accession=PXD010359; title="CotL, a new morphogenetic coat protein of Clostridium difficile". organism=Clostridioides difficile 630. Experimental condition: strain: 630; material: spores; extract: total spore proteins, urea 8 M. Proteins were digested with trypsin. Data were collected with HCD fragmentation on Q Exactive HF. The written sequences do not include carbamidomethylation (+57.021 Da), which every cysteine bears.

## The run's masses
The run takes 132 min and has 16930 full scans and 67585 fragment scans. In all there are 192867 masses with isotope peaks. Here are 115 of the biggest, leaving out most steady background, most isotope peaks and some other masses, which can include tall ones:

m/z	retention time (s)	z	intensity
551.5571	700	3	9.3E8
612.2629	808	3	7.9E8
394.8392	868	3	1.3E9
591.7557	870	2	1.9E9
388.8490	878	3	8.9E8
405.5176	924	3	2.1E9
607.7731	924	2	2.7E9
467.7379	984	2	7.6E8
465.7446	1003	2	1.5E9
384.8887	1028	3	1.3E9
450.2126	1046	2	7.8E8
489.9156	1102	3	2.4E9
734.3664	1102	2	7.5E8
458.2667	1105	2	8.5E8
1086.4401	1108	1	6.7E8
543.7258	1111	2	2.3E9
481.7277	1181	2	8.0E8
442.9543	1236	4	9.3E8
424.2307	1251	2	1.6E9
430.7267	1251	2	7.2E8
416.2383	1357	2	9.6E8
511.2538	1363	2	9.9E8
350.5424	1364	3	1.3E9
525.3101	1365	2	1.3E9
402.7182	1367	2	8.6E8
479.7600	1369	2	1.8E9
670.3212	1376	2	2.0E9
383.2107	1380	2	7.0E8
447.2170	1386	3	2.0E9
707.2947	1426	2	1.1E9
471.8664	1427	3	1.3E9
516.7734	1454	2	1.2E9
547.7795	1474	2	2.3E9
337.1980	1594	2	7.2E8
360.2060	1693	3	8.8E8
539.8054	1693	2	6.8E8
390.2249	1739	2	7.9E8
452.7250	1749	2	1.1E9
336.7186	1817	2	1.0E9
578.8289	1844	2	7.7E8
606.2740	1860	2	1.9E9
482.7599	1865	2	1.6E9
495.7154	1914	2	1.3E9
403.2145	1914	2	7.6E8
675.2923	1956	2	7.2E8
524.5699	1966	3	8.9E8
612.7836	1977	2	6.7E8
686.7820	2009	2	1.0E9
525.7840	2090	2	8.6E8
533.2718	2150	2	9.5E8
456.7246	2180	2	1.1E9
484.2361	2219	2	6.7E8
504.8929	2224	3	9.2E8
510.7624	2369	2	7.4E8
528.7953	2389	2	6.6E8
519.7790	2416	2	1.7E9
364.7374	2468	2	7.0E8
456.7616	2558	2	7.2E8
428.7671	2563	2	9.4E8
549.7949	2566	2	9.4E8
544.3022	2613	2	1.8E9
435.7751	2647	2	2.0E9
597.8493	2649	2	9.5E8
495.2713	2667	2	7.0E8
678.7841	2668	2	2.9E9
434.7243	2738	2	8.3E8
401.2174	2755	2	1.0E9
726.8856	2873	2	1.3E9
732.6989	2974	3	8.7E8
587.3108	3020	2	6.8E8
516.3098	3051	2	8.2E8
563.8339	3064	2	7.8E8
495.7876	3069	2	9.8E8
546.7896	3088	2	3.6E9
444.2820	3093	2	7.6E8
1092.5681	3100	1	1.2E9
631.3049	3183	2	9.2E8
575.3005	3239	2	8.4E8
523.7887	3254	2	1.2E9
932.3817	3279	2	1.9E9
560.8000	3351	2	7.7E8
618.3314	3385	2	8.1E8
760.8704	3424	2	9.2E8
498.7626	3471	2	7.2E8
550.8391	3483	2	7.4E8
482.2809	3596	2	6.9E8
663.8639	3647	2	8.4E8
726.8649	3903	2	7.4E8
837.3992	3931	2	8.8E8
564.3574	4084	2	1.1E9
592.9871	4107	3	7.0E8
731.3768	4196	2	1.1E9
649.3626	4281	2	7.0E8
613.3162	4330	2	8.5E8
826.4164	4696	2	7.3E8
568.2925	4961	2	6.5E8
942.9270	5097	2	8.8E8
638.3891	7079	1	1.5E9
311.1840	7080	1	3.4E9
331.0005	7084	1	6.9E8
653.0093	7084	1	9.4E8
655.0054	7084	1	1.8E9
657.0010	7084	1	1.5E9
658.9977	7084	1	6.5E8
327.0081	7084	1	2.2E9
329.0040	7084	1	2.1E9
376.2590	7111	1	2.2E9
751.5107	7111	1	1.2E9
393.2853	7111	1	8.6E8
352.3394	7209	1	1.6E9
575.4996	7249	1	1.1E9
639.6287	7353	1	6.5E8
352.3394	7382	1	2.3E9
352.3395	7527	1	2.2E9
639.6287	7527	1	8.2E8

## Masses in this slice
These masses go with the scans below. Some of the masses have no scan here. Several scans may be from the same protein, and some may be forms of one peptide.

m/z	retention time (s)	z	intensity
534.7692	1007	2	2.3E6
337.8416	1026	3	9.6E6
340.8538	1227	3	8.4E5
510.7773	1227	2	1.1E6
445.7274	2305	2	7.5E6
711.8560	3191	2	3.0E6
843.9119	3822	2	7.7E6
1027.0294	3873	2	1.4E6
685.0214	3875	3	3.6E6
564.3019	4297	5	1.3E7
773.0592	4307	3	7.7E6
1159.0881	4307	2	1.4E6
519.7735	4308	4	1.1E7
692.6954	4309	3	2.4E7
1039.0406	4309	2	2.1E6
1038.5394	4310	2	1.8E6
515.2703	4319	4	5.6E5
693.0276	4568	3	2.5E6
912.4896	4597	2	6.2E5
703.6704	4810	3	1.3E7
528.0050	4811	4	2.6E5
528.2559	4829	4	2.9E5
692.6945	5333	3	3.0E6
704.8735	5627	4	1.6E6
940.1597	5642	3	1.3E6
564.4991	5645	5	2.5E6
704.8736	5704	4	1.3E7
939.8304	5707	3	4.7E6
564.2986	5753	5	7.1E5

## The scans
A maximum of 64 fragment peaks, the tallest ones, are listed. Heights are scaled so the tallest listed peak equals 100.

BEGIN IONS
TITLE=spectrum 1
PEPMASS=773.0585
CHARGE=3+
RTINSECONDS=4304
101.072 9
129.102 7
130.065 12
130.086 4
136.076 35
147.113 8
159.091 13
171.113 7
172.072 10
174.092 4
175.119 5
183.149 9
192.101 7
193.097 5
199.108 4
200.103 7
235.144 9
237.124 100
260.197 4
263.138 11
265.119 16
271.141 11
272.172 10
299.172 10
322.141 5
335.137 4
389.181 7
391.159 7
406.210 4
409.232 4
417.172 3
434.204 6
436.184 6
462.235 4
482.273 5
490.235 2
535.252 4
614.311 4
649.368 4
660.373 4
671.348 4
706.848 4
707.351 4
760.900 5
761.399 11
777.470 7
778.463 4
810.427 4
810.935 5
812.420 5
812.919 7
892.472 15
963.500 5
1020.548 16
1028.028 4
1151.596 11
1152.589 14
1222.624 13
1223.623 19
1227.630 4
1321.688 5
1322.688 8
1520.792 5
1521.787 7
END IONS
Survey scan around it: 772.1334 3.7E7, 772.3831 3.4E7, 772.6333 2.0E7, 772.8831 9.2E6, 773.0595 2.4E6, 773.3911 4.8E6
Putative IDs:
#1 TYGNVYVAQVAMGADKNQFIK [0.99]
From: Pyruvate:ferredoxin oxidoreductase (pfo, Q183B6)
Fragment matches: 147.113 is y1, 260.197 is y2, 649.368 is y5, 777.470 is y6, 482.273 is y8^2, 1020.548 is y9, 1151.596 is y10, 1222.624 is y11, 1321.688 is y12, 1520.792 is y14, 760.900 is y14^2, 810.427 is y15^2, 265.119 is b2, 322.141 is b3, 436.184 is b4, 535.252 is b5, 129.102 is y1-18, 130.086 is y1-17, 237.124 is a2, 171.113 is int VA, 172.072 is int GN, 200.103 is int AQ, 235.144 is int VY-28, 263.138 is int VY, 271.141 is int GNV, 299.172 is int VAQ, 335.137 is int YGN, 434.204 is int YGNV, 462.235 is int YVAQ, 101.072 is immonium Q, 136.076 is immonium Y, 810.935 is y15^2 M+1, 1223.623 is y11 M+1, 1322.688 is y12 M+1, 1521.787 is y14 M+1

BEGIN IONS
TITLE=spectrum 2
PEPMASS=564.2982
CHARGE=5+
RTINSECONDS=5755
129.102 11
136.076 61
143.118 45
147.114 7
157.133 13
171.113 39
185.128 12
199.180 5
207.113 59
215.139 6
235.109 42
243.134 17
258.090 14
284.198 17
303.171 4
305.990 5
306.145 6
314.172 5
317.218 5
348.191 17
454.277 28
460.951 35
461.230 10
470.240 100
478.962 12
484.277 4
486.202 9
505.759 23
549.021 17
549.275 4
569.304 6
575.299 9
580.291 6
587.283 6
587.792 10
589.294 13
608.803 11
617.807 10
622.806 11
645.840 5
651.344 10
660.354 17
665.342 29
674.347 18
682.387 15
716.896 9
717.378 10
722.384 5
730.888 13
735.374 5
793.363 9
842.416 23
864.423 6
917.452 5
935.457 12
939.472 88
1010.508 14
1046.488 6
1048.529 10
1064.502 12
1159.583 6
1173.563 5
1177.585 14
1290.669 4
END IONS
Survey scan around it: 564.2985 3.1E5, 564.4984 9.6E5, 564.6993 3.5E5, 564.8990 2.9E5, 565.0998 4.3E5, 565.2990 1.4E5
Putative IDs:
#1 AVLEAEKHDGPSLIIAYAPCIN(+0.98)HGLK [0.50]
#2 AVIEAEKHDGPSLIIAYAPCIN(+0.98)HGLK [0.50]
From: Pyruvate:ferredoxin oxidoreductase (pfo, Q183B6)
Fragment matches (first sequence): 147.114 is y1, 317.218 is y3, 454.277 is y4, 569.304 is y5, 682.387 is y6, 842.416 is y7, 939.472 is y8, 470.240 is y8^2, 1010.508 is y9, 505.759 is y9^2, 1173.563 is y10, 587.283 is y10^2, 622.806 is y11^2, 171.113 is b2, 284.198 is b3, 484.277 is b5, 617.807 is b12^2, 674.347 is b13^2, 730.888 is b14^2, 129.102 is y1-18, 608.803 is b12-18^2, 665.342 is b13-18^2, 722.384 is b14-17^2, 143.118 is a2, 157.133 is int IA-28, 185.128 is int IA, 207.113 is int AY-28, 215.139 is int LE-28, 235.109 is int AY, 243.134 is int LE, 258.090 is int PC, 306.145 is int AYA, 314.172 is int LEA, 348.191 is int IAY, 486.202 is int PCIN(+0.98), 136.076 is immonium Y

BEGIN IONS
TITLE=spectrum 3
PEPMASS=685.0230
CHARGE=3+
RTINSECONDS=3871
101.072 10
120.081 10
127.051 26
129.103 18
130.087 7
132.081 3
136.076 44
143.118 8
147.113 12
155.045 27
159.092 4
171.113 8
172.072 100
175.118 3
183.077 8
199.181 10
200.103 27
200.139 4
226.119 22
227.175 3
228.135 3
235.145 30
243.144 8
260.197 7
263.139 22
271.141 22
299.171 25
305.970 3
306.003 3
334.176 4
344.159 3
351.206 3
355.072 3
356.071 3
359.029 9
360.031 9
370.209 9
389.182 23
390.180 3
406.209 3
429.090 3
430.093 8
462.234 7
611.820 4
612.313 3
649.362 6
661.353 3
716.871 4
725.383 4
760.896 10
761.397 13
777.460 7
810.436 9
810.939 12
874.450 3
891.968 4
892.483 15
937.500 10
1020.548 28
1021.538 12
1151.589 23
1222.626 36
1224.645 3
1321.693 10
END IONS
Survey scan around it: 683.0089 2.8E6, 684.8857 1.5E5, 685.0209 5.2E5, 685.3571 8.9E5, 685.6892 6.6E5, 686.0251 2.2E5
Against scan 1, this peptide measures about 264.11 Da lighter. The peaks in common include that scan's y5, y6, y9, y10, y11, y12, y14^2 and y15^2. Moved by the same mass: scan 1's b4 to 172.072 (b2 here), b5 to 271.141 (b3 here).
Putative IDs:
#1 GNVYVAQVAMGADKNQFIK [0.99]
From: Pyruvate:ferredoxin oxidoreductase (pfo, Q183B6)
Fragment matches: 147.113 is y1, 260.197 is y2, 649.362 is y5, 777.460 is y6, 892.483 is y7, 1020.548 is y9, 1151.589 is y10, 1222.626 is y11, 611.820 is y11^2, 1321.693 is y12, 661.353 is y12^2, 725.383 is y13^2, 760.896 is y14^2, 810.436 is y15^2, 891.968 is y16^2, 172.072 is b2, 271.141 is b3, 129.103 is y1-18, 130.087 is y1-17, 716.871 is y13-17^2, 155.045 is b2-17, 243.144 is a3, 143.118 is int VA-28, 171.113 is int VA, 200.103 is int AQ, 200.139 is int QV-28, 228.135 is int QV, 235.145 is int VY-28, 263.139 is int VY, 299.171 is int VAQ, 334.176 is int YVA, 370.209 is int AQVA, 390.180 is int NQF, 462.234 is int YVAQ, 101.072 is immonium Q, 120.081 is immonium F, 136.076 is immonium Y, 761.397 is y14^2 M+1, 810.939 is y15^2 M+1

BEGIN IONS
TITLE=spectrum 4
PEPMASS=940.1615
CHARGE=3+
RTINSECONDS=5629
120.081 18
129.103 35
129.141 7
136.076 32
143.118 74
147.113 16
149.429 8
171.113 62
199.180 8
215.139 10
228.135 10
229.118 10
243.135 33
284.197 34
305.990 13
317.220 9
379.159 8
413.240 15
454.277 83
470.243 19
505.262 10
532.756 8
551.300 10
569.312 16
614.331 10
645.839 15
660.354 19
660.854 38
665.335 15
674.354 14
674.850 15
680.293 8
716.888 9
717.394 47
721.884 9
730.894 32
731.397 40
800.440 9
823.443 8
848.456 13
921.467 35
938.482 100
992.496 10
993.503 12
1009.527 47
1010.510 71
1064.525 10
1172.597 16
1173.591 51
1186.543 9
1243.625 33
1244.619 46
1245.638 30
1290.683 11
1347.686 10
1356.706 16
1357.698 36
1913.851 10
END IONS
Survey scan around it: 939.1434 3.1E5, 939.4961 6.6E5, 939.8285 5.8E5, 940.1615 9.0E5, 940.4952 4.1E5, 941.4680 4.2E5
Putative IDs:
#1 AVLEAEKHDGPSLIIAYAPCINHGLK selected as M+2 [0.40]
#2 AVIEAEKHDGPSLIIAYAPCINHGLK selected as M+2 [0.40]
#3 AVLEAEKHDGPSLIIAYAPCIN(+0.98)HGLK selected as M+1 [0.20]
From: Pyruvate:ferredoxin oxidoreductase (pfo, Q183B6)
Fragment matches (first sequence): 147.113 is y1, 317.220 is y3, 454.277 is y4, 938.482 is y8, 1009.527 is y9, 505.262 is y9^2, 1172.597 is y10, 1243.625 is y11, 1356.706 is y12, 171.113 is b2, 284.197 is b3, 413.240 is b4, 993.503 is b9, 1347.686 is b13, 674.354 is b13^2, 730.894 is b14^2, 129.103 is y1-18, 551.300 is y5-17, 921.467 is y8-17, 992.496 is y9-17, 665.335 is b13-18^2, 721.884 is b14-18^2, 1173.591 is b22-17^2, 143.118 is a2, 215.139 is int LE-28, 228.135 is int IN, 243.135 is int LE, 136.076 is immonium Y, 674.850 is b13^2 M+1, 731.397 is b14^2 M+1, 1244.619 is y11 M+1

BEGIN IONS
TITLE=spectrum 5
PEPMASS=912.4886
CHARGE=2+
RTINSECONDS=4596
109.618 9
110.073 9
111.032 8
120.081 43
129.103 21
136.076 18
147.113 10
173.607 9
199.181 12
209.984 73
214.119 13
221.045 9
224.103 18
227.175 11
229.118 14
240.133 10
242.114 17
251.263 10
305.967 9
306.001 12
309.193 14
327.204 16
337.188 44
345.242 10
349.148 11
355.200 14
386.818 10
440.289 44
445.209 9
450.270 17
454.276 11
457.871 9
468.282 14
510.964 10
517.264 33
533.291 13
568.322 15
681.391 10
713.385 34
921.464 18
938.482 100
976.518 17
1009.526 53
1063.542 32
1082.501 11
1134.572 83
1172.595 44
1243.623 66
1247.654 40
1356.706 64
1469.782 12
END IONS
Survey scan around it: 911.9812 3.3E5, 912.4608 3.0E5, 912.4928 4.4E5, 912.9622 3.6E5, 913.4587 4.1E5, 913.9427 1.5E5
Putative IDs:
#1 GPSLIIAYAPCINHGLK [0.90]
From: Pyruvate:ferredoxin oxidoreductase (pfo, Q183B6)
Fragment matches: 147.113 is y1, 454.276 is y4, 568.322 is y5, 681.391 is y6, 938.482 is y8, 1009.526 is y9, 1172.595 is y10, 1243.623 is y11, 1356.706 is y12, 1469.782 is y13, 242.114 is b3, 355.200 is b4, 468.282 is b5, 129.103 is y1-18, 921.464 is y8-17, 224.103 is b3-18, 337.188 is b4-18, 450.270 is b5-18, 214.119 is a3, 327.204 is a4, 440.289 is a5, 199.181 is int LI-28, 227.175 is int LI, 110.073 is immonium H, 136.076 is immonium Y

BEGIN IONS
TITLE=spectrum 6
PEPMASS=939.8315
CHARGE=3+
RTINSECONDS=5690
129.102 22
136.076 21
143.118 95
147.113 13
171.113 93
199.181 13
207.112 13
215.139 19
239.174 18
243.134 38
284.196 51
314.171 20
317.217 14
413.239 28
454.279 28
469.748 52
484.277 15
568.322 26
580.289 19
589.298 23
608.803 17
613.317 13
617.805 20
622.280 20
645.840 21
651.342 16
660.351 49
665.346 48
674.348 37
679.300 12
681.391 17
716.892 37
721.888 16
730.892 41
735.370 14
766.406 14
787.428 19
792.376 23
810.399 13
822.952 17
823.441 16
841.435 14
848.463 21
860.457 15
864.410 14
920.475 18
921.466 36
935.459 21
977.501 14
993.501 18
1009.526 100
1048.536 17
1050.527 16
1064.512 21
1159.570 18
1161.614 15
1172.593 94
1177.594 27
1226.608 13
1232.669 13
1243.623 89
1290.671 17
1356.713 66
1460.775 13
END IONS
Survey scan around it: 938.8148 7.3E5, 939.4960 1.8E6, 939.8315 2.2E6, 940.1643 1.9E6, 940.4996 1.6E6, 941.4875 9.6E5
Putative IDs:
#1 AVLEAEKHDGPSLIIAYAPCINHGLK selected as M+1 [0.50]
#2 AVIEAEKHDGPSLIIAYAPCINHGLK selected as M+1 [0.50]
From: Pyruvate:ferredoxin oxidoreductase (pfo, Q183B6)
Fragment matches (first sequence): 147.113 is y1, 317.217 is y3, 454.279 is y4, 568.322 is y5, 841.435 is y7, 469.748 is y8^2, 1009.526 is y9, 1172.593 is y10, 1243.623 is y11, 1356.713 is y12, 171.113 is b2, 284.196 is b3, 413.239 is b4, 484.277 is b5, 613.317 is b6, 993.501 is b9, 1050.527 is b10, 617.805 is b12^2, 674.348 is b13^2, 1460.775 is b14, 730.892 is b14^2, 787.428 is b15^2, 822.952 is b16^2, 129.102 is y1-18, 921.466 is y8-17, 1226.608 is y11-17, 860.457 is b8-18, 608.803 is b12-18^2, 665.346 is b13-18^2, 721.888 is b14-18^2, 143.118 is a2, 215.139 is int LE-28, 243.134 is int LE, 314.171 is int LEA, 622.280 is int PCINH, 679.300 is int PCINHG, 136.076 is immonium Y

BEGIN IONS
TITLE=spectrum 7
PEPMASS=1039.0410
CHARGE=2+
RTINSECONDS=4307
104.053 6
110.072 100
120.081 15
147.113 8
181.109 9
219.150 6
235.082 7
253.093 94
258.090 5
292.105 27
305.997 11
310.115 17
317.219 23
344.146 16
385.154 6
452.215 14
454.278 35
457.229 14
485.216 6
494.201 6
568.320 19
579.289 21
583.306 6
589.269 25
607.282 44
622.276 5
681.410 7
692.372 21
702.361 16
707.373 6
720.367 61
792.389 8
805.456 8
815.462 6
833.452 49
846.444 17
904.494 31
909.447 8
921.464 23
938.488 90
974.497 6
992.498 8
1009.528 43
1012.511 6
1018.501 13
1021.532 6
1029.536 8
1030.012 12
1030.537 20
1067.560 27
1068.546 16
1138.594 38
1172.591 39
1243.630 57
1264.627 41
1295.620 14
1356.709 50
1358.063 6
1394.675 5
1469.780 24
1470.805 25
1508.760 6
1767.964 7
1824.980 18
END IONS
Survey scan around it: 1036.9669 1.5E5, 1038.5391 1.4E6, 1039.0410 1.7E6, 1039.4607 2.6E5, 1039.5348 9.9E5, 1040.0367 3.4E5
Putative IDs:
#1 HDGPSLIIAYAPCINHGLK selected as M+1 [0.99]
From: Pyruvate:ferredoxin oxidoreductase (pfo, Q183B6)
Fragment matches: 147.113 is y1, 317.219 is y3, 454.278 is y4, 568.320 is y5, 681.410 is y6, 938.488 is y8, 1009.528 is y9, 1172.591 is y10, 1243.630 is y11, 1356.709 is y12, 1469.780 is y13, 253.093 is b2, 310.115 is b3, 494.201 is b5, 607.282 is b6, 720.367 is b7, 833.452 is b8, 904.494 is b9, 1067.560 is b10, 1138.594 is b11, 1508.760 is b14, 921.464 is y8-17, 992.498 is y9-17, 235.082 is b2-18, 292.105 is b3-18, 589.269 is b6-18, 702.361 is b7-18, 579.289 is a6, 692.372 is a7, 805.456 is a8, 1029.536 is prec-18^2, 258.090 is int PC, 485.216 is int PCIN, 622.276 is int PCINH, 110.072 is immonium H

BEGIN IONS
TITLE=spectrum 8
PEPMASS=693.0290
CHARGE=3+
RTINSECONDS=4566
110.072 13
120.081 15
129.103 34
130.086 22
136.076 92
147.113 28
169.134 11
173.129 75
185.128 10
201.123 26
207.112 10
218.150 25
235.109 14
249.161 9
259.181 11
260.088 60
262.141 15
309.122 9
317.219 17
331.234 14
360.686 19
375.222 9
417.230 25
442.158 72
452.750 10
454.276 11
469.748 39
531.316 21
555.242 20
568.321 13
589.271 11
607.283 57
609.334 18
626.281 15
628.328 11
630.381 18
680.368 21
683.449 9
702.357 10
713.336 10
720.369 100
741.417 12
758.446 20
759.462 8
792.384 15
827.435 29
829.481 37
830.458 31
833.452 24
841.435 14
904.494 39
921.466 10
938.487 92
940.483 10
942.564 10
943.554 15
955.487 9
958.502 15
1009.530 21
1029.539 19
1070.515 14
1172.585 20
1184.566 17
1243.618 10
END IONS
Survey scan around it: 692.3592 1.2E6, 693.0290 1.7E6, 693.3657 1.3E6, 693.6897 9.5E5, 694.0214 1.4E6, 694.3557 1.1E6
Putative IDs:
#1 HDGPSLIIAYAPCINHGLK selected as M+1 [0.99]
From: Pyruvate:ferredoxin oxidoreductase (pfo, Q183B6)
Fragment matches: 147.113 is y1, 317.219 is y3, 454.276 is y4, 568.321 is y5, 841.435 is y7, 938.487 is y8, 469.748 is y8^2, 1009.530 is y9, 1172.585 is y10, 1243.618 is y11, 607.283 is b6, 720.369 is b7, 360.686 is b7^2, 833.452 is b8, 417.230 is b8^2, 904.494 is b9, 452.750 is b9^2, 129.103 is y1-18, 130.086 is y1-17, 921.466 is y8-17, 589.271 is b6-18, 702.357 is b7-18, 173.129 is int SL-28, 185.128 is int IA, 201.123 is int SL, 207.112 is int AY-28, 235.109 is int AY, 110.072 is immonium H, 136.076 is immonium Y

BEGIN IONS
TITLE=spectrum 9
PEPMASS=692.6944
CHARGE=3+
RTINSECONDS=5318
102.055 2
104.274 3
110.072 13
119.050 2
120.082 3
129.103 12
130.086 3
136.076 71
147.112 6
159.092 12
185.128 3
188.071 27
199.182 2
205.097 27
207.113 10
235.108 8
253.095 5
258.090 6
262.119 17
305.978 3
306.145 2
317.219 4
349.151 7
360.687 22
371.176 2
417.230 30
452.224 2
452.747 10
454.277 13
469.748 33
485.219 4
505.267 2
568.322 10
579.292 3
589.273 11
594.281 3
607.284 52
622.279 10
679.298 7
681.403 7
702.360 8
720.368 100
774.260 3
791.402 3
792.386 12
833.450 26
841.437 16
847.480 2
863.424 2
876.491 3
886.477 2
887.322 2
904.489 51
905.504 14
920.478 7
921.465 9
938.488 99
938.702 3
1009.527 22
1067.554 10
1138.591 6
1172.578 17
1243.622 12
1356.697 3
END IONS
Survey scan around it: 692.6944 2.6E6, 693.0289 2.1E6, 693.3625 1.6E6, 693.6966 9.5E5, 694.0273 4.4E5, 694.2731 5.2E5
Relative to scan 5, the neutral mass is about 252.10 Da heavier. Shared peaks include that scan's y4, y5, y6, y8, y9, y10, y11 and y12. Moved by the same mass: that scan's b4 to 607.284 (b6 here), b5 to 720.368 (b7 here).
Putative IDs:
#1 HDGPSLIIAYAPCINHGLK [0.99]
From: Pyruvate:ferredoxin oxidoreductase (pfo, Q183B6)
Fragment matches: 147.112 is y1, 317.219 is y3, 454.277 is y4, 568.322 is y5, 681.403 is y6, 841.437 is y7, 938.488 is y8, 469.748 is y8^2, 1009.527 is y9, 505.267 is y9^2, 1172.578 is y10, 1243.622 is y11, 1356.697 is y12, 253.095 is b2, 607.284 is b6, 720.368 is b7, 360.687 is b7^2, 833.450 is b8, 417.230 is b8^2, 904.489 is b9, 452.747 is b9^2, 1067.554 is b10, 1138.591 is b11, 129.103 is y1-18, 130.086 is y1-17, 921.465 is y8-17, 589.273 is b6-18, 702.360 is b7-18, 886.477 is b9-18, 579.292 is a6, 876.491 is a9, 185.128 is int IA, 207.113 is int AY-28, 235.108 is int AY, 258.090 is int PC, 306.145 is int AYA, 371.176 is int PCI, 485.219 is int PCIN, 622.279 is int PCINH, 679.298 is int PCINHG, 110.072 is immonium H, 136.076 is immonium Y

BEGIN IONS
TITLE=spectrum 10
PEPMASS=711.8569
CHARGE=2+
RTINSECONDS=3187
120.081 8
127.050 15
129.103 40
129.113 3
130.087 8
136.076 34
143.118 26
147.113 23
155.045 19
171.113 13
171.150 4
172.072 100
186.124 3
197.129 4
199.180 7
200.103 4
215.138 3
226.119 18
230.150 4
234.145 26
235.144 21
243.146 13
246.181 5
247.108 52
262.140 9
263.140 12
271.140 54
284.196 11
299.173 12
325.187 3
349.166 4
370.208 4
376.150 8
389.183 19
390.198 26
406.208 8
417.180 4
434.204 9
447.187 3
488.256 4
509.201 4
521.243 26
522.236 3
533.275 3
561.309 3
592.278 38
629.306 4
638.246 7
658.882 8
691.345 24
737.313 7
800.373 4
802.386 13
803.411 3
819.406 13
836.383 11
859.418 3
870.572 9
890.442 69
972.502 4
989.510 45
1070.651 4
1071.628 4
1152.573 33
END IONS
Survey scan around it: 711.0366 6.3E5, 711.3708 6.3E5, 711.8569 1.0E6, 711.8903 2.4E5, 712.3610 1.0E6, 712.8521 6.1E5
Against scan 3, the neutral mass is about 630.35 Da lighter. Shared peaks include that scan's b2, b3 and y1. Moved by the same mass: scan 3's y7 to 262.140 (y2 here), y9 to 390.198 (y4 here), y10 to 521.243 (y5 here), y11 to 592.278 (y6 here), y12 to 691.345 (y7 here).
Putative IDs:
#1 GNVYVAQVAMGADK [0.99]
From: Pyruvate:ferredoxin oxidoreductase (pfo, Q183B6)
Fragment matches: 147.113 is y1, 262.140 is y2, 390.198 is y4, 521.243 is y5, 592.278 is y6, 691.345 is y7, 819.406 is y8, 890.442 is y9, 989.510 is y10, 1152.573 is y11, 172.072 is b2, 271.140 is b3, 434.204 is b4, 533.275 is b5, 129.103 is y1-18, 130.087 is y1-17, 155.045 is b2-17, 417.180 is b4-17, 243.146 is a3, 406.208 is a4, 143.118 is int VA-28, 171.113 is int VA, 200.103 is int AQ, 235.144 is int VY-28, 263.140 is int VY, 299.173 is int VAQ, 370.208 is int AQVA, 136.076 is immonium Y

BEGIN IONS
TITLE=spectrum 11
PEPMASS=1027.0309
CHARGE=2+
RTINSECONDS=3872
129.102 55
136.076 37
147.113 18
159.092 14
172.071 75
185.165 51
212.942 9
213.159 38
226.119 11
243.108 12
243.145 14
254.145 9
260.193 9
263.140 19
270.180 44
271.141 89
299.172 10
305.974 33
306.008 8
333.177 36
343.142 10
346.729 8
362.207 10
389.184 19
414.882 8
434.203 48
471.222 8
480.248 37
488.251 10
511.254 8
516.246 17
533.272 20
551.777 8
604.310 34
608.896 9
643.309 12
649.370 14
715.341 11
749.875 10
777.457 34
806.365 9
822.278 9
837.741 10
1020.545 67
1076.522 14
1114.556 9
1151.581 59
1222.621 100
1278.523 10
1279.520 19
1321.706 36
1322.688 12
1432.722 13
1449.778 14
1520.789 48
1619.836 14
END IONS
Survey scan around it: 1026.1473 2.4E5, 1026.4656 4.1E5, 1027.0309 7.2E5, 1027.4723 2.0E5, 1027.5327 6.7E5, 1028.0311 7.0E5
The same neutral mass as scan 3, in a different charge state and at about the same time. Recurring here: scan 3's y1, y2, y5, y6, y9, y10, y11 and y12.
Putative IDs:
#1 GNVYVAQVAMGADKNQFIK [0.99]
From: Pyruvate:ferredoxin oxidoreductase (pfo, Q183B6)
Fragment matches: 147.113 is y1, 260.193 is y2, 649.370 is y5, 777.457 is y6, 1020.545 is y9, 1151.581 is y10, 1222.621 is y11, 1321.706 is y12, 1449.778 is y13, 1520.789 is y14, 1619.836 is y15, 172.071 is b2, 271.141 is b3, 434.203 is b4, 533.272 is b5, 604.310 is b6, 129.102 is y1-18, 1432.722 is y13-17, 516.246 is b5-17, 715.341 is b7-17, 243.145 is a3, 243.108 is int NQ, 263.140 is int VY, 299.172 is int VAQ, 362.207 is int VYV, 136.076 is immonium Y

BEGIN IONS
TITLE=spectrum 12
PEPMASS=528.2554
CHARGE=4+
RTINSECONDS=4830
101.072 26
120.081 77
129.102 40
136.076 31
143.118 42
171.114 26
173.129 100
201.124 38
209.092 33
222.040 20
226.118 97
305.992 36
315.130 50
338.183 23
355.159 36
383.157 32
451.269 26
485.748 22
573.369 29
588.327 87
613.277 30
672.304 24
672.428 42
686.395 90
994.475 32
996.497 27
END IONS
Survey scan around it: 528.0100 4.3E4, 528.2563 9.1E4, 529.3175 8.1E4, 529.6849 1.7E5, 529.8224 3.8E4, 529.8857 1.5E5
Putative IDs:
#1 TVANEAQAVACGYWHLYR selected as M+1 [0.90]
From: Pyruvate:ferredoxin oxidoreductase (pfo, Q183B6)
Fragment matches: 338.183 is y2, 451.269 is y3, 588.327 is y4, 994.475 is y7, 613.277 is y9^2, 201.124 is b2, 173.129 is a2, 315.130 is int ANE, 101.072 is immonium Q, 136.076 is immonium Y

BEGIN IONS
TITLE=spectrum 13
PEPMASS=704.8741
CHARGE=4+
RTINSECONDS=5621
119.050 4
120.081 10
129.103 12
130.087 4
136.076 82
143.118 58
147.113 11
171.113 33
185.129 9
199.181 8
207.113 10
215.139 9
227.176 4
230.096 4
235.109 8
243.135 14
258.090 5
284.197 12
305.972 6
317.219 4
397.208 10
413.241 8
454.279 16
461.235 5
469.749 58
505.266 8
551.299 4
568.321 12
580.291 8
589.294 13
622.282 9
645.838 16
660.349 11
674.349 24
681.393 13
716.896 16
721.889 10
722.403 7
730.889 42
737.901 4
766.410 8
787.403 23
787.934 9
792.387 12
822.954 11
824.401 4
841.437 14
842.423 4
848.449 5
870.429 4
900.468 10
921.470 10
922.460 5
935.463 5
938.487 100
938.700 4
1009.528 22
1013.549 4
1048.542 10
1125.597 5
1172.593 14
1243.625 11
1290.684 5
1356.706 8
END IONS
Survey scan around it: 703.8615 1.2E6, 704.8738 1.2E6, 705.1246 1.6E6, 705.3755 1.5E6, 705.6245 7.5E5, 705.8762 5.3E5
Putative IDs:
#1 AVLEAEKHDGPSLIIAYAPCINHGLK [0.50]
#2 AVIEAEKHDGPSLIIAYAPCINHGLK [0.50]
From: Pyruvate:ferredoxin oxidoreductase (pfo, Q183B6)
Fragment matches (first sequence): 147.113 is y1, 317.219 is y3, 454.279 is y4, 568.321 is y5, 841.437 is y7, 938.487 is y8, 469.749 is y8^2, 1009.528 is y9, 505.266 is y9^2, 1172.593 is y10, 1243.625 is y11, 1356.706 is y12, 171.113 is b2, 284.197 is b3, 413.241 is b4, 674.349 is b13^2, 730.889 is b14^2, 822.954 is b16^2, 129.103 is y1-18, 130.087 is y1-17, 551.299 is y5-17, 921.470 is y8-17, 461.235 is y8-17^2, 721.889 is b14-18^2, 143.118 is a2, 185.129 is int IA, 199.181 is int LI-28, 207.113 is int AY-28, 215.139 is int LE-28, 227.176 is int LI, 230.096 is int PC-28, 235.109 is int AY, 243.135 is int LE, 258.090 is int PC, 622.282 is int PCINH, 136.076 is immonium Y

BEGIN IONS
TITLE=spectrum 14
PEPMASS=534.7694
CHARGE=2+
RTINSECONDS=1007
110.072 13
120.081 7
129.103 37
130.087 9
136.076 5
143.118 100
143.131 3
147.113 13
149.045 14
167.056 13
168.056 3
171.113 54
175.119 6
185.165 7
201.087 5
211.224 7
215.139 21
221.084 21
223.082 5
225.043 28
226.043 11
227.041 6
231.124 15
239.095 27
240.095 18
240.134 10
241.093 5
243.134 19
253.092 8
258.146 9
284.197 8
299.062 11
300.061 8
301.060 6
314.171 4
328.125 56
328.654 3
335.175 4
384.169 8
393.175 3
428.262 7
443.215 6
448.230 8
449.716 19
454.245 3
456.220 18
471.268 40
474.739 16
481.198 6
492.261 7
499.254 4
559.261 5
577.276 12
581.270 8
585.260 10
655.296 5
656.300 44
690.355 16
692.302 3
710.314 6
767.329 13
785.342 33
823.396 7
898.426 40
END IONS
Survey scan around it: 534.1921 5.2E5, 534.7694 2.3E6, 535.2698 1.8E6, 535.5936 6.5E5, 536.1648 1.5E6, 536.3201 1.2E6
Putative IDs:
#1 AVLEAEKHDG [0.50]
#2 AVIEAEKHDG [0.50]
From: Pyruvate:ferredoxin oxidoreductase (pfo, Q183B6)
Fragment matches (first sequence): 328.125 is y3, 456.220 is y4, 585.260 is y5, 656.300 is y6, 328.654 is y6^2, 785.342 is y7, 393.175 is y7^2, 898.426 is y8, 449.716 is y8^2, 499.254 is y9^2, 171.113 is b2, 284.197 is b3, 767.329 is y7-18, 384.169 is y7-18^2, 143.118 is a2, 201.087 is int EA, 215.139 is int LE-28, 240.134 is int EK-18, 243.134 is int LE, 253.092 is int HD, 258.146 is int EK, 314.171 is int LEA, 443.215 is int LEAE, 110.072 is immonium H

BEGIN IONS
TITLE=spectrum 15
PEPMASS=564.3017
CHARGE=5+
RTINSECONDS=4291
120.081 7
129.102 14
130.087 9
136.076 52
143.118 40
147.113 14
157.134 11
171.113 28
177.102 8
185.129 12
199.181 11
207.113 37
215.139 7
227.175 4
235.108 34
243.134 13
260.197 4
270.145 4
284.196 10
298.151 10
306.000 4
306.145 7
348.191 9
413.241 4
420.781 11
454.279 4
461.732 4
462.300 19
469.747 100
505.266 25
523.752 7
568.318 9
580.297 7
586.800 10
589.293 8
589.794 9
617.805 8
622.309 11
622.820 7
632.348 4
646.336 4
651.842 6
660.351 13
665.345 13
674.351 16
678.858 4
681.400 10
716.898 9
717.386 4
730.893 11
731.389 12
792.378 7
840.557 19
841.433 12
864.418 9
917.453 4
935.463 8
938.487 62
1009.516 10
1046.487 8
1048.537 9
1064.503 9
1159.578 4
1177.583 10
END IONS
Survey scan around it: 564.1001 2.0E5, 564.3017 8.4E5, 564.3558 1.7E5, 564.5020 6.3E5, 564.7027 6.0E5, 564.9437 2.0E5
Putative IDs:
#1 AVLEAEKHDGPSLIIAYAPCINHGLK selected as M+1 [0.50]
#2 AVIEAEKHDGPSLIIAYAPCINHGLK selected as M+1 [0.50]
From: Pyruvate:ferredoxin oxidoreductase (pfo, Q183B6)
Fragment matches (first sequence): 147.113 is y1, 260.197 is y2, 454.279 is y4, 568.318 is y5, 681.400 is y6, 841.433 is y7, 938.487 is y8, 469.747 is y8^2, 1009.516 is y9, 505.266 is y9^2, 586.800 is y10^2, 622.309 is y11^2, 678.858 is y12^2, 171.113 is b2, 284.196 is b3, 413.241 is b4, 617.805 is b12^2, 674.351 is b13^2, 730.893 is b14^2, 129.102 is y1-18, 130.087 is y1-17, 665.345 is b13-18^2, 143.118 is a2, 157.134 is int IA-28, 185.129 is int IA, 199.181 is int LI-28, 207.113 is int AY-28, 215.139 is int LE-28, 227.175 is int LI, 235.108 is int AY, 243.134 is int LE, 306.145 is int AYA, 348.191 is int IAY, 136.076 is immonium Y, 731.389 is b14^2 M+1

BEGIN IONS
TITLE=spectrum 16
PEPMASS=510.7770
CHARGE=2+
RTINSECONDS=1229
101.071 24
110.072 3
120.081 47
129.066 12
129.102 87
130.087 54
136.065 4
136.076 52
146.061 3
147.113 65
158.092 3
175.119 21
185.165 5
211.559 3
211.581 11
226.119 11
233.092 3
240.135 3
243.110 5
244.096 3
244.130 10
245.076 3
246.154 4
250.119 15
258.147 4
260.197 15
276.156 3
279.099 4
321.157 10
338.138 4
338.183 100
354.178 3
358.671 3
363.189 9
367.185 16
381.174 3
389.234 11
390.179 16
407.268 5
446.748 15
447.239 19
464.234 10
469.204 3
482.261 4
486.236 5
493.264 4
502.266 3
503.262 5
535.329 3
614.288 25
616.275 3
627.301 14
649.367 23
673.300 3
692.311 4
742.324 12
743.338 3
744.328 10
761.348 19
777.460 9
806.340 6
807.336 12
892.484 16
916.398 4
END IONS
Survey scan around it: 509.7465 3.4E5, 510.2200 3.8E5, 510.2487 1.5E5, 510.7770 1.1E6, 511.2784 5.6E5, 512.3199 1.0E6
Relative to scan 3, this peptide measures about 1032.51 Da lighter. Recurring here: scan 3's y1, y2, y5, y6 and y7.
Putative IDs:
#1 GADKNQFIK [0.99]
From: Pyruvate:ferredoxin oxidoreductase (pfo, Q183B6)
Fragment matches: 147.113 is y1, 260.197 is y2, 407.268 is y3, 535.329 is y4, 649.367 is y5, 777.460 is y6, 389.234 is y6^2, 892.484 is y7, 446.748 is y7^2, 482.261 is y8^2, 129.066 is b2, 244.096 is b3, 486.236 is b5, 614.288 is b6, 761.348 is b7, 129.102 is y1-18, 130.087 is y1-17, 354.178 is b4-18, 469.204 is b5-17, 743.338 is b7-18, 744.328 is b7-17, 101.071 is a2, 502.266 is prec-17^2, 243.110 is int NQ, 244.130 is int DK, 390.179 is int NQF, 503.262 is int NQFI, 120.081 is immonium F

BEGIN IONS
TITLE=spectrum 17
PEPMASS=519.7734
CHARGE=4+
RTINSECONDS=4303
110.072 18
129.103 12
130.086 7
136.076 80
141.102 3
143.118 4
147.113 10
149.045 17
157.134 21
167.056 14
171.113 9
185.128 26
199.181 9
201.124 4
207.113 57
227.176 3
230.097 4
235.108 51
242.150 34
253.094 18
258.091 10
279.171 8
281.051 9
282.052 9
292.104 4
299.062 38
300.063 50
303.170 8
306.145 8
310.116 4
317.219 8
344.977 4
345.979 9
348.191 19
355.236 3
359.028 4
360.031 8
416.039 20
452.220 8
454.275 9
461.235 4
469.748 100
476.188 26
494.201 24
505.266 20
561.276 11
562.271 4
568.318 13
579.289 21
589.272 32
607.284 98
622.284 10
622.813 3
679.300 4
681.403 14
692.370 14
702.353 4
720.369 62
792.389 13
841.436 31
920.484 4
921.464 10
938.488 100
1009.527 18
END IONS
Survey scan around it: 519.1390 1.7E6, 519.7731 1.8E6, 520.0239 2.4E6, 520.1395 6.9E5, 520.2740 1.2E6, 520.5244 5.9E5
The same neutral mass as scan 9, in a different charge state, but 17 min earlier. Shared peaks include scan 9's y4, y5, y6, y7, y8, y8^2, y9 and y9^2.
Putative IDs:
#1 HDGPSLIIAYAPCINHGLK [0.99]
From: Pyruvate:ferredoxin oxidoreductase (pfo, Q183B6)
Fragment matches: 147.113 is y1, 317.219 is y3, 454.275 is y4, 568.318 is y5, 681.403 is y6, 841.436 is y7, 938.488 is y8, 469.748 is y8^2, 1009.527 is y9, 505.266 is y9^2, 253.094 is b2, 310.116 is b3, 494.201 is b5, 607.284 is b6, 720.369 is b7, 129.103 is y1-18, 130.086 is y1-17, 921.464 is y8-17, 461.235 is y8-17^2, 292.104 is b3-18, 476.188 is b5-18, 589.272 is b6-18, 702.353 is b7-18, 579.289 is a6, 692.370 is a7, 143.118 is int GL-28, 157.134 is int IA-28, 171.113 is int GL, 185.128 is int IA, 199.181 is int LI-28, 201.124 is int SL, 207.113 is int AY-28, 227.176 is int LI, 230.097 is int PC-28, 235.108 is int AY, 258.091 is int PC, 306.145 is int AYA, 348.191 is int IAY, 679.300 is int PCINHG, 110.072 is immonium H, 136.076 is immonium Y

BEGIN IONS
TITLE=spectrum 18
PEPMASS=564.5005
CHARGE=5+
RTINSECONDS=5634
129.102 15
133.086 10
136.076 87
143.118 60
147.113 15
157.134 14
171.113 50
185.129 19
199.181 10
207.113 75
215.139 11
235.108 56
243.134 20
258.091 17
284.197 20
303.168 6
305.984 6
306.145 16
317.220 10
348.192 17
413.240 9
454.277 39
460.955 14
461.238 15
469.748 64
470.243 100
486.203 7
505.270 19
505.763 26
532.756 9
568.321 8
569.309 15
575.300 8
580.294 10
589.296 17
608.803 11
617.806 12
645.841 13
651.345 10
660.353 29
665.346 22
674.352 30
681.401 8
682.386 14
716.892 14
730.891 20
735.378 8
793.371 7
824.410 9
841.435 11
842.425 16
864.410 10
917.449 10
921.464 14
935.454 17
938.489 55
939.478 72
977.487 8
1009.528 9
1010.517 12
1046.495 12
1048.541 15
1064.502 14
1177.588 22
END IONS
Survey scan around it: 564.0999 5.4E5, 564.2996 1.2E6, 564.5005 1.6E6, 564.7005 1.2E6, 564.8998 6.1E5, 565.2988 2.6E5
Putative IDs:
#1 AVLEAEKHDGPSLIIAYAPCINHGLK selected as M+2 [0.45]
#2 AVIEAEKHDGPSLIIAYAPCINHGLK selected as M+2 [0.45]
From: Pyruvate:ferredoxin oxidoreductase (pfo, Q183B6)
Fragment matches (first sequence): 147.113 is y1, 317.220 is y3, 454.277 is y4, 568.321 is y5, 681.401 is y6, 841.435 is y7, 938.489 is y8, 469.748 is y8^2, 1009.528 is y9, 505.270 is y9^2, 171.113 is b2, 284.197 is b3, 413.240 is b4, 617.806 is b12^2, 674.352 is b13^2, 730.891 is b14^2, 129.102 is y1-18, 824.410 is y7-17, 921.464 is y8-17, 461.238 is y8-17^2, 608.803 is b12-18^2, 665.346 is b13-18^2, 143.118 is a2, 157.134 is int IA-28, 185.129 is int IA, 207.113 is int AY-28, 215.139 is int LE-28, 235.108 is int AY, 243.134 is int LE, 258.091 is int PC, 306.145 is int AYA, 348.192 is int IAY, 136.076 is immonium Y

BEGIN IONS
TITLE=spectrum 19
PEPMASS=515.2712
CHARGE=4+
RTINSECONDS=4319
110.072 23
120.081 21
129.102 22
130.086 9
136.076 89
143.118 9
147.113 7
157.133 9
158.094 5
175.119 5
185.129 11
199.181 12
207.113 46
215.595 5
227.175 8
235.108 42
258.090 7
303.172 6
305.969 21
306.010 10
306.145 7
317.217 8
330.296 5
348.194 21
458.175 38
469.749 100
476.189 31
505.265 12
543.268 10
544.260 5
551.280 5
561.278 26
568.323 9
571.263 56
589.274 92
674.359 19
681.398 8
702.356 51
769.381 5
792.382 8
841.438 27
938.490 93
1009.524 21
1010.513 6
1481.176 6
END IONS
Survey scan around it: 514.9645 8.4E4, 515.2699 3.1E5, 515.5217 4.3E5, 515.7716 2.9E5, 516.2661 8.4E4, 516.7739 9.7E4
Compared with scan 9, this peptide measures about 18.01 Da lighter. Shared peaks include that scan's y3, y5, y6, y7, y8, y8^2, y9 and y9^2. Moved by the same mass: that scan's b6 to 589.274, b7 to 702.356.
Putative IDs:
#1 HD(-18.01)GPSLIIAYAPCINHGLK [0.65]
#2 HDGPS(-18.01)LIIAYAPCINHGLK [0.20]
From: Pyruvate:ferredoxin oxidoreductase (pfo, Q183B6)
Fragment matches (first sequence): 147.113 is y1, 317.217 is y3, 568.323 is y5, 681.398 is y6, 841.438 is y7, 938.490 is y8, 469.749 is y8^2, 1009.524 is y9, 505.265 is y9^2, 476.189 is b5, 589.274 is b6, 702.356 is b7, 129.102 is y1-18, 130.086 is y1-17, 458.175 is b5-18, 571.263 is b6-18, 561.278 is a6, 674.359 is a7, 157.133 is int IA-28, 185.129 is int IA, 199.181 is int LI-28, 207.113 is int AY-28, 227.175 is int LI, 235.108 is int AY, 258.090 is int PC, 306.145 is int AYA, 348.194 is int IAY, 110.072 is immonium H, 136.076 is immonium Y

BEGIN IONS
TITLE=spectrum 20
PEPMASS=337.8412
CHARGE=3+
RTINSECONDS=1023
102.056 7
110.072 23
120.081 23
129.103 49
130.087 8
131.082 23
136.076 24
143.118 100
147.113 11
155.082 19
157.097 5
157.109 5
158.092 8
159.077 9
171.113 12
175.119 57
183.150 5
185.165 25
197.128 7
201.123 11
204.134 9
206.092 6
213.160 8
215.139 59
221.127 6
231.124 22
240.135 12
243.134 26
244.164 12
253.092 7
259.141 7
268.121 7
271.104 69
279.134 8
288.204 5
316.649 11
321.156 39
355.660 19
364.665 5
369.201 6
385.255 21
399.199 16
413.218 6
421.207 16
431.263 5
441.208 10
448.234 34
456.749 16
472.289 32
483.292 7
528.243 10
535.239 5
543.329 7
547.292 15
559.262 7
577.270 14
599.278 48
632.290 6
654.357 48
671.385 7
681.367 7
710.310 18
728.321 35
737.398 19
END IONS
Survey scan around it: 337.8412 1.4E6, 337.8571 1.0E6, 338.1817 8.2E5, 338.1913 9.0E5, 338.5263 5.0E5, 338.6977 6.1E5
Putative IDs:
#1 AVLEAEKHD [0.50]
#2 AVIEAEKHD [0.50]
From: Pyruvate:ferredoxin oxidoreductase (pfo, Q183B6)
Fragment matches (first sequence): 271.104 is y2, 399.199 is y3, 528.243 is y4, 599.278 is y5, 728.321 is y6, 364.665 is y6^2, 421.207 is y7^2, 171.113 is b2, 253.092 is y2-18, 710.310 is y6-18, 355.660 is y6-18^2, 143.118 is a2, 102.056 is immonium E, 110.072 is immonium H

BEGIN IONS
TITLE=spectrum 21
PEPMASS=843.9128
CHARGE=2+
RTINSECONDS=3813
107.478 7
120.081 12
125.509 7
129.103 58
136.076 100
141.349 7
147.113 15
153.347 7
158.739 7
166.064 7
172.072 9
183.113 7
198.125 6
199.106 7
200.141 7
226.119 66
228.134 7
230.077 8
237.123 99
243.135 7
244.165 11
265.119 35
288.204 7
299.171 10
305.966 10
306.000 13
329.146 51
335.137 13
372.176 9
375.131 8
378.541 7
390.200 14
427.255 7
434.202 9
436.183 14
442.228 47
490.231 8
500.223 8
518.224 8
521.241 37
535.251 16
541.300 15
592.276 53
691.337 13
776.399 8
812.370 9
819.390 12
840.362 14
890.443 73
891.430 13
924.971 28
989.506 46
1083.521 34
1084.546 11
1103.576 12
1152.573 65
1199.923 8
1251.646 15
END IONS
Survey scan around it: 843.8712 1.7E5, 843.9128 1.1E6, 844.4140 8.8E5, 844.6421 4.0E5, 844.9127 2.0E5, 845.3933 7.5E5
Against scan 10, the neutral mass is about 264.11 Da heavier. Recurring here: that scan's y4, y5, y6, y7, y8, y9, y10 and y11. Shifted by that mass: that scan's b2 to 436.183 (b4 here), b3 to 535.251 (b5 here).
Putative IDs:
#1 TYGNVYVAQVAMGADK [0.99]
From: Pyruvate:ferredoxin oxidoreductase (pfo, Q183B6)
Fragment matches: 147.113 is y1, 390.200 is y4, 521.241 is y5, 592.276 is y6, 691.337 is y7, 819.390 is y8, 890.443 is y9, 989.506 is y10, 1152.573 is y11, 1251.646 is y12, 265.119 is b2, 436.183 is b4, 535.251 is b5, 129.103 is y1-18, 518.224 is b5-17, 237.123 is a2, 172.072 is int GN, 200.141 is int QV-28, 228.134 is int QV, 299.171 is int VAQ, 335.137 is int YGN, 375.131 is int MGAD, 434.202 is int YGNV, 136.076 is immonium Y

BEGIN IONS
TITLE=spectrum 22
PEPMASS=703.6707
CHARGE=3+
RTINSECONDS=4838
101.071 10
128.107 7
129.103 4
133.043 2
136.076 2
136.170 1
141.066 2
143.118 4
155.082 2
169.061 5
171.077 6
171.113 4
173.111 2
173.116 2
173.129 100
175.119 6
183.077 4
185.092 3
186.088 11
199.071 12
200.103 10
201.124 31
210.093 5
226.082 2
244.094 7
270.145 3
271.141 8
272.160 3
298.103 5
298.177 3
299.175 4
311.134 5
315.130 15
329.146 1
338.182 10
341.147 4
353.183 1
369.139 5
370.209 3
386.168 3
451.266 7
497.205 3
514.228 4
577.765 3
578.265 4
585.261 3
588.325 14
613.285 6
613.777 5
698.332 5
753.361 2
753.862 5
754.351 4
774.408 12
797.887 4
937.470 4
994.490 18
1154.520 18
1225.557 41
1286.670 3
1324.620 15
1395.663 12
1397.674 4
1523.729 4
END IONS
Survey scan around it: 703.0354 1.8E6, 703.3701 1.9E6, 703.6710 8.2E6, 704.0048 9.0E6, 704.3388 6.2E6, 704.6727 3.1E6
Putative IDs:
#1 TVANEAQAVACGYWHLYR [0.99]
From: Pyruvate:ferredoxin oxidoreductase (pfo, Q183B6)
Fragment matches: 175.119 is y1, 338.182 is y2, 451.266 is y3, 588.325 is y4, 774.408 is y5, 937.470 is y6, 994.490 is y7, 1154.520 is y8, 577.765 is y8^2, 1225.557 is y9, 613.285 is y9^2, 1324.620 is y10, 1395.663 is y11, 698.332 is y11^2, 1523.729 is y12, 797.887 is y13^2, 201.124 is b2, 272.160 is b3, 173.129 is a2, 143.118 is int VA-28, 171.113 is int VA, 186.088 is int AN, 200.103 is int AQ, 226.082 is int NE-18, 244.094 is int NE, 271.141 is int AQA, 311.134 is int EAQ-18, 315.130 is int ANE, 329.146 is int EAQ, 370.209 is int AQAV, 386.168 is int ANEA, 101.071 is immonium Q, 133.043 is immonium C(cam), 136.076 is immonium Y, 578.265 is y8^2 M+1

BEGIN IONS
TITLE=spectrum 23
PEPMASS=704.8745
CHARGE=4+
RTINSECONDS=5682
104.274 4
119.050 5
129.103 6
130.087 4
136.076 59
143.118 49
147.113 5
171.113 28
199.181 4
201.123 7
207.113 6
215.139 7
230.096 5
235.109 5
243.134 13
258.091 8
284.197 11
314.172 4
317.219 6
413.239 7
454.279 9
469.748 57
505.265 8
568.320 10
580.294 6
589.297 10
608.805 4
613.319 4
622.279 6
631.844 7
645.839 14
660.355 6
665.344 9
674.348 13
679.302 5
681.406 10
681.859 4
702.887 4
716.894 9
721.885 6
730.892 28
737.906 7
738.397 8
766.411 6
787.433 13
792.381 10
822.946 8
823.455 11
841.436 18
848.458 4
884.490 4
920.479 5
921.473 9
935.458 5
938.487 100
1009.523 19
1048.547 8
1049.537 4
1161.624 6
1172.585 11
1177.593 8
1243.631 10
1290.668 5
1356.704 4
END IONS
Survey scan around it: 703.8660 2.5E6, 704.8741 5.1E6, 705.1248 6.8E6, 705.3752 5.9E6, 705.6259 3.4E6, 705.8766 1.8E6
Putative IDs:
#1 AVLEAEKHDGPSLIIAYAPCINHGLK [0.50]
#2 AVIEAEKHDGPSLIIAYAPCINHGLK [0.50]
From: Pyruvate:ferredoxin oxidoreductase (pfo, Q183B6)
Fragment matches (first sequence): 147.113 is y1, 317.219 is y3, 454.279 is y4, 568.320 is y5, 681.406 is y6, 841.436 is y7, 938.487 is y8, 469.748 is y8^2, 1009.523 is y9, 505.265 is y9^2, 1172.585 is y10, 1243.631 is y11, 1356.704 is y12, 171.113 is b2, 284.197 is b3, 413.239 is b4, 613.319 is b6, 674.348 is b13^2, 730.892 is b14^2, 787.433 is b15^2, 822.946 is b16^2, 129.103 is y1-18, 130.087 is y1-17, 921.473 is y8-17, 608.805 is b12-18^2, 665.344 is b13-18^2, 721.885 is b14-18^2, 143.118 is a2, 201.123 is int SL, 207.113 is int AY-28, 215.139 is int LE-28, 230.096 is int PC-28, 235.109 is int AY, 243.134 is int LE, 258.091 is int PC, 314.172 is int LEA, 622.279 is int PCINH, 679.302 is int PCINHG, 136.076 is immonium Y, 823.455 is b16^2 M+1

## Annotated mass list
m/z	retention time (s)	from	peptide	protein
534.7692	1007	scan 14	AVLEAEKHDG (I or L uncertain)	pfo
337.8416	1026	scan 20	AVLEAEKHD (I or L uncertain)	pfo
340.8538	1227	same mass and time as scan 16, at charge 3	GADKNQFIK	pfo
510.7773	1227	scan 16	GADKNQFIK	pfo
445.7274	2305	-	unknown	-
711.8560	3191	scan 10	GNVYVAQVAMGADK	pfo
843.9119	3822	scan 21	TYGNVYVAQVAMGADK	pfo
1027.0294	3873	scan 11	GNVYVAQVAMGADKNQFIK	pfo
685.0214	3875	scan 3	GNVYVAQVAMGADKNQFIK	pfo
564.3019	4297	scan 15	AVLEAEKHDGPSLIIAYAPCINHGLK selected as M+1 (I or L uncertain)	pfo
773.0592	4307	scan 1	TYGNVYVAQVAMGADKNQFIK	pfo
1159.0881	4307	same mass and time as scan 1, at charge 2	TYGNVYVAQVAMGADKNQFIK	pfo
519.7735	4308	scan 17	HDGPSLIIAYAPCINHGLK	pfo
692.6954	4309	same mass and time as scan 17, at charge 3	HDGPSLIIAYAPCINHGLK	pfo
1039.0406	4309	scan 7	HDGPSLIIAYAPCINHGLK selected as M+1	pfo
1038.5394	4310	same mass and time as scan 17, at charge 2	HDGPSLIIAYAPCINHGLK	pfo
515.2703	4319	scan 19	HD(-18.01)GPSLIIAYAPCINHGLK (site uncertain)	pfo
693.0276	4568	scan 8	HDGPSLIIAYAPCINHGLK selected as M+1	pfo
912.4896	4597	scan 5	GPSLIIAYAPCINHGLK	pfo
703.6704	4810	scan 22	TVANEAQAVACGYWHLYR	pfo
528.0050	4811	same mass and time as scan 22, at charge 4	TVANEAQAVACGYWHLYR	pfo
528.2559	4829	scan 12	TVANEAQAVACGYWHLYR selected as M+1	pfo
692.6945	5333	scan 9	HDGPSLIIAYAPCINHGLK	pfo
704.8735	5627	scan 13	AVLEAEKHDGPSLIIAYAPCINHGLK (I or L uncertain)	pfo
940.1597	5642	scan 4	AVLEAEKHDGPSLIIAYAPCINHGLK selected as M+2 (I or L uncertain)	pfo
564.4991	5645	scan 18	AVLEAEKHDGPSLIIAYAPCINHGLK selected as M+2 (I or L uncertain)	pfo
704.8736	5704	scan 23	AVLEAEKHDGPSLIIAYAPCINHGLK (I or L uncertain)	pfo
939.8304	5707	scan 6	AVLEAEKHDGPSLIIAYAPCINHGLK selected as M+1 (I or L uncertain)	pfo
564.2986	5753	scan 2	AVLEAEKHDGPSLIIAYAPCIN(+0.98)HGLK (I or L uncertain)	pfo

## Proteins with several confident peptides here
- Scans 1, 2, 3, 4, 5, 6, 7, 8, 9, 10, 11, 12, 13, 14, 15, 16, 17, 18, 19, 20, 21, 22 and 23: 11 peptides of Pyruvate:ferredoxin oxidoreductase (pfo, Q183B6). These scans cover residues 1042-1088 and 1094-1111 of its 1179 residues.